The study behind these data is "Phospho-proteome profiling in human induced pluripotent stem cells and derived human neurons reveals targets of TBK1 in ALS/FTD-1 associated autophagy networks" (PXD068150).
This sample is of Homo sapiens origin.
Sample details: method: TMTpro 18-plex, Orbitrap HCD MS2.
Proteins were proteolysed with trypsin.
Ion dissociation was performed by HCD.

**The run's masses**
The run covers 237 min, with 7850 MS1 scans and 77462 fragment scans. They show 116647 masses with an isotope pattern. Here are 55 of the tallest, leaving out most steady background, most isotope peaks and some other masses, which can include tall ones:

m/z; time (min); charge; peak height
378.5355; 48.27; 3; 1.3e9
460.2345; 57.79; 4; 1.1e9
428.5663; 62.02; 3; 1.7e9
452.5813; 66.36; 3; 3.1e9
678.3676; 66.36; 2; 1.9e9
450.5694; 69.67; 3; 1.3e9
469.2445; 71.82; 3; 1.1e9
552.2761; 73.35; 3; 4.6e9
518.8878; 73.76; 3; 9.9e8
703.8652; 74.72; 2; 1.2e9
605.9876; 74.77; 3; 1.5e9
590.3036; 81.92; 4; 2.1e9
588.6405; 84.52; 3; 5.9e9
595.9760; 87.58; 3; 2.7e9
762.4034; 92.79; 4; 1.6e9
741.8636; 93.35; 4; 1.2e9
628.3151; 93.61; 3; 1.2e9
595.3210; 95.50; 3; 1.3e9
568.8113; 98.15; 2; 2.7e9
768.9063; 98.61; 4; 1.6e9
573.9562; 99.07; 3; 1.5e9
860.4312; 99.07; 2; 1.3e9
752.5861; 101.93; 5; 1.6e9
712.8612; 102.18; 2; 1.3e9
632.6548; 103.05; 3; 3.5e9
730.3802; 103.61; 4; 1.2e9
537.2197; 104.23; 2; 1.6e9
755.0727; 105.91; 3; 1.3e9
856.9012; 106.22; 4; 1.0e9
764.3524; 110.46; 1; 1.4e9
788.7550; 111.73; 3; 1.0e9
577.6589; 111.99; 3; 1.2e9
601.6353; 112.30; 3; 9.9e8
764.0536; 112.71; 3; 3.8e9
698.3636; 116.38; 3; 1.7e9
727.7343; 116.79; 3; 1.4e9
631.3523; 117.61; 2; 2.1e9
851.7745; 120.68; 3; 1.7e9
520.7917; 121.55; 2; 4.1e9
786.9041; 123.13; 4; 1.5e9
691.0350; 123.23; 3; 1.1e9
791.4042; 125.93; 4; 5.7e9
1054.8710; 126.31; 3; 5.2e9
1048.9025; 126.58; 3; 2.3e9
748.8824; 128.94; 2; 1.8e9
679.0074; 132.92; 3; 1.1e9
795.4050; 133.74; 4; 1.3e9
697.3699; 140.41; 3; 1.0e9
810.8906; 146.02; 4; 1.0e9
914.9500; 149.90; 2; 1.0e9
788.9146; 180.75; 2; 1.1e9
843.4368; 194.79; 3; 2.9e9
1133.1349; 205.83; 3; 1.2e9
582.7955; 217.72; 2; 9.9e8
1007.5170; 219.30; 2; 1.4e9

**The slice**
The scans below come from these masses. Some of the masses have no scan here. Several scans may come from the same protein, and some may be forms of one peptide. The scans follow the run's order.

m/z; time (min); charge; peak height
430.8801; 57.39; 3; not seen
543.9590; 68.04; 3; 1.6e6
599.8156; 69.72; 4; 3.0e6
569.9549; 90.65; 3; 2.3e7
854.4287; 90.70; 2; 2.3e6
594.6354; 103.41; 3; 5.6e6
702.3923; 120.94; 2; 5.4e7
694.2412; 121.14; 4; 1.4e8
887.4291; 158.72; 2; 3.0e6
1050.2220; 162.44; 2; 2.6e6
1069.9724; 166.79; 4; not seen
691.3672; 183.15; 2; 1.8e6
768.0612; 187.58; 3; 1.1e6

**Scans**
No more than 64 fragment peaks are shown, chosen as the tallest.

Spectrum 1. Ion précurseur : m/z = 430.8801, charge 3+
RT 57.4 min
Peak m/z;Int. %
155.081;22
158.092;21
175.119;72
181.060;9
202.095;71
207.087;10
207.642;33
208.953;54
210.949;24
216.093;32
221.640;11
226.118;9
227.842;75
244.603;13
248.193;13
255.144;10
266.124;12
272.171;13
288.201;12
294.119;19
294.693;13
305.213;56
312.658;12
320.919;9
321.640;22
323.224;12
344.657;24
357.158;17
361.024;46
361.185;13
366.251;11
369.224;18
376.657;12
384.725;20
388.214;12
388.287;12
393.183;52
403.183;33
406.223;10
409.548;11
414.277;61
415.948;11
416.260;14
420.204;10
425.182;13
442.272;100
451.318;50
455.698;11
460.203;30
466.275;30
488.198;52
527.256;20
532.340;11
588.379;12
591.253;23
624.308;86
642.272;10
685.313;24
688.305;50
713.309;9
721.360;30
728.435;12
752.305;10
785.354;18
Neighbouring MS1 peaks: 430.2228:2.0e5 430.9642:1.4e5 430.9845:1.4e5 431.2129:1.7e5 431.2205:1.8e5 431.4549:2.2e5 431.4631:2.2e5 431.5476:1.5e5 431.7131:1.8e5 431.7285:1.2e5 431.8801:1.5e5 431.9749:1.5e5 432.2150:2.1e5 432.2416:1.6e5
Best candidate: (tmtpro)-HPPGEM(ox)M(ox)R
Certainty: highly likely, 90%
Source protein: Protein FAM83F (FAM83F, Q8NEG4)
Marked peaks: 442.27: b1, 175.12: y1, 414.28: a1, 305.21: cleaved tag, 393.18: y7-CH4SO^2, 688.31: y6-CH4SO, 344.66: y6-CH4SO^2, 591.25: y5-CH4SO, 158.09: y1-NH3, 785.35: y7-CH4SO, 425.18: y7^2, 376.66: y6^2, 221.64: b1^2, 409.55: prec-CH4SO^3, 752.31: y6

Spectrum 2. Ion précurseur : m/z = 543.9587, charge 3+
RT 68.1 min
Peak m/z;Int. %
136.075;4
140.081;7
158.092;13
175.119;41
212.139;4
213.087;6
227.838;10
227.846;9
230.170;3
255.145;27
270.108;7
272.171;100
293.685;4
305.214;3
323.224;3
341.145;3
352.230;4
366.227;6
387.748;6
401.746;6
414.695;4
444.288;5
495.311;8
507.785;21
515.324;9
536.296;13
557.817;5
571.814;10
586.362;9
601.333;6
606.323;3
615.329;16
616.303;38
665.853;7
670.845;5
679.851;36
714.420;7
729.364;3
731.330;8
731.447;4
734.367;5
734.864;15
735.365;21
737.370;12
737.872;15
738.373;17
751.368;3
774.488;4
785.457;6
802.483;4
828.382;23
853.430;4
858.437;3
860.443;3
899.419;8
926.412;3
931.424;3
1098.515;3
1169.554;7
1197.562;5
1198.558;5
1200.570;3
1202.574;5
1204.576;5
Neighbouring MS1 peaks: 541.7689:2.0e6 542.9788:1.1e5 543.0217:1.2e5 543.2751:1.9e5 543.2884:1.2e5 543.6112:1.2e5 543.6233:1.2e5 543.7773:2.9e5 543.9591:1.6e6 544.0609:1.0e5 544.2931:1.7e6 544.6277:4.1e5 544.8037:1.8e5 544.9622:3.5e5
Best candidate: (tmtpro)-RAAQAPDGASEPR
Certainty: almost certain, 99%
Source protein: Breakpoint cluster region protein (BCR, P11274)
Marked peaks: 272.17: y2, 175.12: y1, 616.30: y6, 679.85: b11^2, 255.15: y2-NH3, 828.38: y8, 507.79: b7^2, 615.33: b10^2, 536.30: b8^2, 158.09: y1-NH3, 571.81: b9^2, 515.32: b2-NH3, 586.36: b3-NH3, 899.42: y9, 731.33: y7, 714.42: b4-NH3, 270.11: int. PDG, 1169.55: y12, 213.09: int. PD, 401.75: b5^2, 366.23: b4^2, 785.46: b5-NH3, 670.85: b11-H2O^2, 774.49: a5, 414.70: y8^2, 802.48: b5, 293.69: b3-NH3^2, 731.45: b4, 305.21: cleaved tag, 606.32: b10-H2O^2, 341.15: int. APDG, 1098.52: y11

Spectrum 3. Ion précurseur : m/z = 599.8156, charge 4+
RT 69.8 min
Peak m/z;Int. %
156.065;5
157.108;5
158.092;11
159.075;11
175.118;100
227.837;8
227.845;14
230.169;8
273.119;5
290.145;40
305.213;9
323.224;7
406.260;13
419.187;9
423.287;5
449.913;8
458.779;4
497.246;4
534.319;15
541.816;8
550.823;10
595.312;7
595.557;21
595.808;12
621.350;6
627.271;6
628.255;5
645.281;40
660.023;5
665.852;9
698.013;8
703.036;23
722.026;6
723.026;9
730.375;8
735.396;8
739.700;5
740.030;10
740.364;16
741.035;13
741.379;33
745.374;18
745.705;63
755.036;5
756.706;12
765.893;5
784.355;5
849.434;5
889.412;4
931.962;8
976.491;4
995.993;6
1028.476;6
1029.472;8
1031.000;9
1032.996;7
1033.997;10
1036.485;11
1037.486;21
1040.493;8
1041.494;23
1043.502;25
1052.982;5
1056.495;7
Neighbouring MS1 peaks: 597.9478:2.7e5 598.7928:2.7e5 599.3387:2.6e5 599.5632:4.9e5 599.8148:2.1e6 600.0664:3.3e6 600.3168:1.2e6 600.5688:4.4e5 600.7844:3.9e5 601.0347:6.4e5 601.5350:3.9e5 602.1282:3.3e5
Best candidate: (tmtpro)-TQSNNAENK(tmtpro)RPEEDR
Certainty: almost certain, 99%
Source protein: Serine/threonine-protein kinase MARK2 (MARK2, Q7KZI7)
Marked peaks: 175.12: y1, 645.28: y5, 290.15: y2, 741.38: b14^3, 703.04: b13^3, 595.56: prec-NH3^4, 534.32: b2, 406.26: b1, 595.81: prec-NH3^4 13C, 158.09: y1-NH3, 419.19: y3, 305.21: cleaved tag, 665.85: y8-NH3^2, 449.91: y8^3, 931.96: y13^2, 735.40: b4, 730.38: y9-NH3^2, 595.31: prec-H2O^4, 995.99: y14^2, 621.35: b3, 627.27: y5-H2O, 765.89: y10-NH3^2, 784.36: y6-NH3, 628.26: y5-NH3, 849.43: b5, 273.12: y2-NH3, 660.02: b12^3, 157.11: y1-H2O

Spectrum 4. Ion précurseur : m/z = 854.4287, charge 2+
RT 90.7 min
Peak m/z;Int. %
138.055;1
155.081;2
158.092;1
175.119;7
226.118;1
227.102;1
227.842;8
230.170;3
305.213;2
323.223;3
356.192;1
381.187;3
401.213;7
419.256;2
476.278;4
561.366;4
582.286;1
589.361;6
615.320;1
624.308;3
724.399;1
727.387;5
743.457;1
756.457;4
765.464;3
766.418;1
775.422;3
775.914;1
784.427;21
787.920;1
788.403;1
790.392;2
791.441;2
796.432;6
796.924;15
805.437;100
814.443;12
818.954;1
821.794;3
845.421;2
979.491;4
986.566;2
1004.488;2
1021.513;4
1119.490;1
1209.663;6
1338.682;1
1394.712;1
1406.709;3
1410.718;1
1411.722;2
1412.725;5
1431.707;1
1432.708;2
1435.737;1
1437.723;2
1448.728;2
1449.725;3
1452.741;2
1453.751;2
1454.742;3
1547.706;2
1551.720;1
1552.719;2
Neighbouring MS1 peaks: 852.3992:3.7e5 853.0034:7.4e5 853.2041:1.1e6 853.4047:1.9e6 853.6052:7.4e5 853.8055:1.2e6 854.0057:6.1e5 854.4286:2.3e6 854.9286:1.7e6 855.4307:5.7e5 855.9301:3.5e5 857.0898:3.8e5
Best candidate: (tmtpro)-NGLPGSRPGS(ph)PER
Certainty: almost certain, 99%
Source protein: Histone acetyltransferase KAT5 (KAT5, Q92993)
Marked peaks: 805.44: prec-H3PO4^2, 175.12: y1, 401.21: y3, 589.36: b3, 1209.66: b10-H3PO4, 1021.51: y10-H3PO4, 476.28: b2, 561.37: a3, 624.31: y6-H3PO4, 845.42: prec-H2O^2, 419.26: b1, 986.57: b7, 155.08: int. PG, 305.21: cleaved tag, 1119.49: y10, 227.10: int. PE, 158.09: y1-NH3

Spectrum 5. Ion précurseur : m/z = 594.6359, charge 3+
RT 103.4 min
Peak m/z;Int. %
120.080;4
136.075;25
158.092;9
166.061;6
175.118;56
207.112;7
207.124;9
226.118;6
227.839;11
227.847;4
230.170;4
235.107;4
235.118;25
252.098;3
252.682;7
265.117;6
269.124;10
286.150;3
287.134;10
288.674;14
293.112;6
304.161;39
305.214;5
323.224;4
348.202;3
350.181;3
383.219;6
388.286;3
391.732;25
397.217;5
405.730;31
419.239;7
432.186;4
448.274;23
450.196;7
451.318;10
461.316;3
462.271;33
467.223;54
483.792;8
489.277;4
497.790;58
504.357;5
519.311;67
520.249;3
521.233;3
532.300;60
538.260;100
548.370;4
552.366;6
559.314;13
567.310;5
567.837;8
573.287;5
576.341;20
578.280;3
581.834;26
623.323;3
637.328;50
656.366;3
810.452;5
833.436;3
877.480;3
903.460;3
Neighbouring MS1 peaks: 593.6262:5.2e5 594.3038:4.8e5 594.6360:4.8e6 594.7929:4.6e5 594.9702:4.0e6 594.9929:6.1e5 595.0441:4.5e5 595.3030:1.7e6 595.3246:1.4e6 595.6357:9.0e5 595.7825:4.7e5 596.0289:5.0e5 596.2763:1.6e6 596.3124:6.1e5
Best candidate: (tmtpro)-RDPHLAC(triox)VAYER
Certainty: highly likely, 90%
Source protein: Clathrin heavy chain 1 (CLTC, Q00610) (or a close relative)
Marked peaks: 538.26: y4, 497.79: b6^2, 175.12: y1, 467.22: y3, 637.33: y5, 304.16: y2, 462.27: b5^2, 405.73: b4^2, 136.08: imm. Y, 235.12: int. PH, 576.34: b2, 288.67: b2^2, 559.31: b2-NH3, 287.13: y2-NH3, 207.12: int. PH-CO, 158.09: y1-NH3, 207.11: int. AY-CO, 450.20: y3-NH3, 419.24: int. PHLA, 265.12: int. YE-CO, 293.11: int. YE, 573.29: b7^2, 305.21: cleaved tag, 397.22: b4-NH3^2, 810.45: b4, 235.11: int. AY, 489.28: b6-NH3^2, 521.23: y4-NH3, 656.37: b3-NH3, 520.25: y4-H2O, 348.20: int. PHL, 286.15: y2-H2O, 461.32: b1

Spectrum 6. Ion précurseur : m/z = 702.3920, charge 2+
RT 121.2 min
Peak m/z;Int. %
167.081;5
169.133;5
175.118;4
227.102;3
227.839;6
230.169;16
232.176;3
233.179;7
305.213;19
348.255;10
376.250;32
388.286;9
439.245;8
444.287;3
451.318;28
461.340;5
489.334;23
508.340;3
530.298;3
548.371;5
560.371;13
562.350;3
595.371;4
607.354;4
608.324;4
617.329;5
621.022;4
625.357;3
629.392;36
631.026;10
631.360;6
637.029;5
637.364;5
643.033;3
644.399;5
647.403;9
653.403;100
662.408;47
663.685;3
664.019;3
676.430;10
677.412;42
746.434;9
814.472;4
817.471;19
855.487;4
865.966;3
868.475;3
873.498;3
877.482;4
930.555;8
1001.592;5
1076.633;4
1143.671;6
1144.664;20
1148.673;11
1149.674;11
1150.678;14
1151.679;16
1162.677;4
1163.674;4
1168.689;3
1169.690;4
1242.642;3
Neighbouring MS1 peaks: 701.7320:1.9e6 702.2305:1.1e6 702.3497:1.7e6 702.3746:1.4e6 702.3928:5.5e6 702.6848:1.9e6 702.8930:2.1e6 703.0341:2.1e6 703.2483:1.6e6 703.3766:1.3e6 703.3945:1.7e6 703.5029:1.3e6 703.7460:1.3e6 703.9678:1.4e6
Best candidate: (tmtpro)-LAAS(ph)PEK(tmtpro)
Certainty: about even, 55%
Runners-up: (tmtpro)-ALAS(ph)PEK(tmtpro) (less likely, 35%)
Source protein: T-box transcription factor TBX15 (TBX15, Q96SF7) (or a close relative), if the peptide is right
Marked peaks, taking the likeliest candidate: 653.40: prec-H3PO4^2, 677.41: y3, 629.39: b4-H3PO4, 451.32: y1, 489.33: b2, 817.47: y5-H3PO4, 305.21: cleaved tag, 560.37: b3, 746.43: y4-H3PO4, 461.34: a2, 855.49: b6-H3PO4, 562.35: y2-H2O, 227.10: int. PE

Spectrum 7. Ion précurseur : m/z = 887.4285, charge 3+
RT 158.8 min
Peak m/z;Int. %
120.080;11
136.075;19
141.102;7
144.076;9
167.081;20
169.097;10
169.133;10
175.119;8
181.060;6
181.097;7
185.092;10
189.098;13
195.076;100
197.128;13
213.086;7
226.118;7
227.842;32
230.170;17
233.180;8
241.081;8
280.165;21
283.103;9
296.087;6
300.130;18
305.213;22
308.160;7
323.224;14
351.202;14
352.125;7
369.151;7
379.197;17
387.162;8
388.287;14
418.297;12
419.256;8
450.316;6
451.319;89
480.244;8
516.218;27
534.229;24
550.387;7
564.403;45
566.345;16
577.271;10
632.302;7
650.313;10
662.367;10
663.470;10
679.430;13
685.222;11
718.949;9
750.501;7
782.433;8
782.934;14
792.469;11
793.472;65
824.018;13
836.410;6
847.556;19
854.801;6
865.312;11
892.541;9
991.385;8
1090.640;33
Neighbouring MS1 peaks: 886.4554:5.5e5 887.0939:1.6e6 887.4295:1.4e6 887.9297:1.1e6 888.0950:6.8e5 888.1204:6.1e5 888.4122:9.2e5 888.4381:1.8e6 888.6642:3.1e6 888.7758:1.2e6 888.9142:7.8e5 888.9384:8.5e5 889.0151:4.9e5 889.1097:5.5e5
Best candidate: none found

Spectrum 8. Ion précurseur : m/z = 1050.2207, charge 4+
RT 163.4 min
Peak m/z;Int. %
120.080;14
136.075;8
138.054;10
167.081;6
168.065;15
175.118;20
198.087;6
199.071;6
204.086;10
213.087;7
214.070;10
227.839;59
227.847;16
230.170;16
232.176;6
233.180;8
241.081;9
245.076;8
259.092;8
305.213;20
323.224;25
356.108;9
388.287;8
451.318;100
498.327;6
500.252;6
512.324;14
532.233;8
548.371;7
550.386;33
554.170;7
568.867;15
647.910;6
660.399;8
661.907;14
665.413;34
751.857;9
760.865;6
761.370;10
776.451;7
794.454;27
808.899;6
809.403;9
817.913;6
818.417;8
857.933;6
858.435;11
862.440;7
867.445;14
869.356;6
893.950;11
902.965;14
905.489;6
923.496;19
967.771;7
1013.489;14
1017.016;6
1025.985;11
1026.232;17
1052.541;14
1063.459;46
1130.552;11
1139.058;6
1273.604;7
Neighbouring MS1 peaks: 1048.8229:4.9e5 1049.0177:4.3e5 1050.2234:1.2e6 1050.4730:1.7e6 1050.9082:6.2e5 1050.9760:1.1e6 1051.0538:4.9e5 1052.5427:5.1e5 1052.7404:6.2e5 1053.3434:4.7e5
Best candidate: (tmtpro)-K(tmtpro)TGQIWPNDGEGAFHGDADGSFGT(ph)PPGYGC(cam)AADR isolated at M+1
Certainty: less likely, 30%
Runners-up: (tmtpro)-K(tmtpro)TGQIWPN(deam)DGEGAFHGDADGS(ph)FGTPPGYGC(cam)AADR (less likely, 20%); (tmtpro)-K(tmtpro)TGQIWPNDGEGAFHGDADGS(ph)FGTPPGYGC(cam)AADR isolated at M+1 (less likely, 10%)
Source protein: Breakpoint cluster region protein (BCR, P11274), if the peptide is right
Marked peaks, taking the likeliest candidate: 1063.46: y10, 175.12: y1, 305.21: cleaved tag, 568.87: b5^2, 661.91: b6^2, 512.32: b4^2, 120.08: imm. F, 136.08: imm. Y, 532.23: y10^2, 869.36: y8

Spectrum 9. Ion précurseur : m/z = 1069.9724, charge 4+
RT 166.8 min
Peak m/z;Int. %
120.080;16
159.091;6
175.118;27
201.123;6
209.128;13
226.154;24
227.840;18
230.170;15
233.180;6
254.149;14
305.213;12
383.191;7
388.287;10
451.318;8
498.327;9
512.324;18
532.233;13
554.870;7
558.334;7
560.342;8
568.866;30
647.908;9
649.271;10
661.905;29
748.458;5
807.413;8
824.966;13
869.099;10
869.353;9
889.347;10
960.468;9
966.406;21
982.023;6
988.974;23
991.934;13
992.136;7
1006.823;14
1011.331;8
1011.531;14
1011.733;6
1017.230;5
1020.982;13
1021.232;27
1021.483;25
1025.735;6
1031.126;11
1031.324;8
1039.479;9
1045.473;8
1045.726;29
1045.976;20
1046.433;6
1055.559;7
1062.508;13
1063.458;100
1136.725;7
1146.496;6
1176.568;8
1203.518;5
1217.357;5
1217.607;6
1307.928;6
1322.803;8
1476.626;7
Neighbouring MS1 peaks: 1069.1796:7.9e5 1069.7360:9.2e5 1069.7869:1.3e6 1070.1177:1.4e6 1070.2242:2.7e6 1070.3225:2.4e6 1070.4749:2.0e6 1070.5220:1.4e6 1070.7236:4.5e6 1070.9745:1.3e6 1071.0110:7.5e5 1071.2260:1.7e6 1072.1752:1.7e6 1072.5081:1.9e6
Best candidate: (tmtpro)-K(tmtpro)TGQIWPNDGEGAFHGDADGS(ph)FGT(ph)PPGYGC(cam)AADR
Certainty: highly likely, 90%
Source protein: Breakpoint cluster region protein (BCR, P11274)
Marked peaks: 1063.46: y10, 568.87: b5^2, 1045.73: prec-H3PO4^4 13C, 661.91: b6^2, 175.12: y1, 966.41: y9, 1045.98: prec-H3PO4^4 13C2, 512.32: b4^2, 120.08: imm. F, 532.23: y10^2, 824.97: b9^2, 305.21: cleaved tag, 869.10: b19^3, 649.27: y6, 869.35: y8, 1045.47: prec-H3PO4^4, 1322.80: b6, 1055.56: b14^2, 1136.73: b5, 159.09: imm. W, 1046.43: y10-NH3, 1146.50: y11-H3PO4, 982.02: b13^2, 1203.52: y12-H3PO4

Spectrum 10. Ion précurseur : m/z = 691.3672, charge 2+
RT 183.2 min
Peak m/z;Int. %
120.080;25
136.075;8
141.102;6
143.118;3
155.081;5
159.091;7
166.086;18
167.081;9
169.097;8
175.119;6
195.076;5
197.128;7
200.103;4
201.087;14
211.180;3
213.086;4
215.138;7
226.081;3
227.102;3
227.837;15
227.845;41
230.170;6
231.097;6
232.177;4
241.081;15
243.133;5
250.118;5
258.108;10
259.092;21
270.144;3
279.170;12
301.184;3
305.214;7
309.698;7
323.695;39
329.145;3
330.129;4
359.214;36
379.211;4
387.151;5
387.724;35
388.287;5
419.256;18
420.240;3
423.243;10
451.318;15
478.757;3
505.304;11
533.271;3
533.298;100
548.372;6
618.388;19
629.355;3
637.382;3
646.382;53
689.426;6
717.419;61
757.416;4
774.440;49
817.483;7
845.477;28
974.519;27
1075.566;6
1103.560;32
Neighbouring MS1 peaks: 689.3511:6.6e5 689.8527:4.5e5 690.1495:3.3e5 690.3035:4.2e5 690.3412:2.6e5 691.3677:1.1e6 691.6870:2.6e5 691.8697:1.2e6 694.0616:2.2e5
Best candidate: (tmtpro)-NNLAGAEELF
Certainty: almost certain, 99%
Source protein: Clathrin heavy chain 1 (CLTC, Q00610)
Marked peaks: 533.30: b2, 717.42: b4, 646.38: b3, 774.44: b5, 1103.56: b8, 845.48: b6, 974.52: b7, 120.08: imm. F, 259.09: int. EE, 618.39: a3, 419.26: b1, 166.09: y1, 241.08: int. EE-H2O, 201.09: int. AE, 279.17: y2, 505.30: a2, 258.11: int. GAE, 305.21: cleaved tag, 215.14: int. EL-CO, 817.48: a6, 231.10: int. EE-CO, 689.43: a4, 1075.57: a8, 387.15: int. GAEE, 243.13: int. EL, 200.10: int. AGA, 757.42: b5-NH3, 330.13: int. AEE, 329.15: int. AGAE, 629.36: b3-NH3

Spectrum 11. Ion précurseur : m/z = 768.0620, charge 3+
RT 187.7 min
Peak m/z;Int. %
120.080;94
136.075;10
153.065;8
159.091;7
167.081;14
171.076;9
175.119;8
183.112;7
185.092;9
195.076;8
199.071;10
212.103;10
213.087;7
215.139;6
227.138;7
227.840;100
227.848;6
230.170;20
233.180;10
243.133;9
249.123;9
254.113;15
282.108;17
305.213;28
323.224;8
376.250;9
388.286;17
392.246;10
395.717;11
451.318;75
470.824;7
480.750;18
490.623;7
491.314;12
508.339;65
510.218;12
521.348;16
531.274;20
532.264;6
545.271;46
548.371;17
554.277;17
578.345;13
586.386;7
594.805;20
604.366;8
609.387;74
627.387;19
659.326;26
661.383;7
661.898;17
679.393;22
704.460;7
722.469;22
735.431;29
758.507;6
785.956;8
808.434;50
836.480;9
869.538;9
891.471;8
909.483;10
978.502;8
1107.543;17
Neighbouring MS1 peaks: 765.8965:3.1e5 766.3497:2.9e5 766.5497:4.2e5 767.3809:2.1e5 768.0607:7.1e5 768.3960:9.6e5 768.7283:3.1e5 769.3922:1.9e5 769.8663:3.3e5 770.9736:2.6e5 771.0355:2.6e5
Best candidate: (tmtpro)-SVSTETS(ph)EVEFLTGK(tmtpro)
Certainty: highly likely, 95%
Source protein: Protein FAM83F (FAM83F, Q8NEG4)
Marked peaks: 120.08: imm. F, 451.32: y1, 609.39: y3, 508.34: y2, 808.43: b5, 305.21: cleaved tag, 679.39: b4, 722.47: y4, 1107.54: b8-H3PO4, 578.35: b3, 491.31: b2, 909.48: b6, 392.25: b1, 869.54: y5, 891.47: b6-H2O, 978.50: b7-H3PO4, 704.46: y4-H2O, 661.38: b4-H2O, 215.14: int. LT

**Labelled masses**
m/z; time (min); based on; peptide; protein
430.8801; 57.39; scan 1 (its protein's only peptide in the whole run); (tmtpro)-HPPGEM(ox)M(ox)R; FAM83F (rests on one peptide)
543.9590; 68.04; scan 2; (tmtpro)-RAAQAPDGASEPR; BCR
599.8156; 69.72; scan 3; (tmtpro)-TQSNNAENK(tmtpro)RPEEDR; MARK2
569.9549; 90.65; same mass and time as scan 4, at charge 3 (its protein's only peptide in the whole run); (tmtpro)-NGLPGSRPGS(ph)PER; KAT5 (rests on one peptide)
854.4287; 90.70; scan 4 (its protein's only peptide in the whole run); (tmtpro)-NGLPGSRPGS(ph)PER; KAT5 (rests on one peptide)
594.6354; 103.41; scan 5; (tmtpro)-RDPHLAC(triox)VAYER; CLTC (or a close relative)
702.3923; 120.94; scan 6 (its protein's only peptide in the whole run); (tmtpro)-LAAS(ph)PEK(tmtpro) (uncertain); TBX15 (or a close relative), if the peptide is right (rests on one peptide)
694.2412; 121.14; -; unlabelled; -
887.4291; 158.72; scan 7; unlabelled; -
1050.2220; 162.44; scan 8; (tmtpro)-K(tmtpro)TGQIWPNDGEGAFHGDADGSFGT(ph)PPGYGC(cam)AADR isolated at M+1 (only a guess); BCR, if the peptide is right
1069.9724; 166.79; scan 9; (tmtpro)-K(tmtpro)TGQIWPNDGEGAFHGDADGS(ph)FGT(ph)PPGYGC(cam)AADR; BCR
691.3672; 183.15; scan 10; (tmtpro)-NNLAGAEELF; CLTC
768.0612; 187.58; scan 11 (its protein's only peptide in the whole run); (tmtpro)-SVSTETS(ph)EVEFLTGK(tmtpro); FAM83F (rests on one peptide)

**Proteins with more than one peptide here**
- Scans 1 and 11: 2 peptides of Protein FAM83F (FAM83F, Q8NEG4). These scans cover residues 335-342 and 459-473 of its 500 residues.
- Scans 2 and 9: 2 peptides of Breakpoint cluster region protein (BCR, P11274). These scans cover residues 79-91 and 409-442 of its 1271 residues. Scan 8 may belong here too.
- Scans 5 and 10: 2 peptides of Clathrin heavy chain 1 (CLTC, Q00610). These scans cover residues 355-364 and 912-923 of its 1675 residues. 1 of the peptides could also come from a close relative.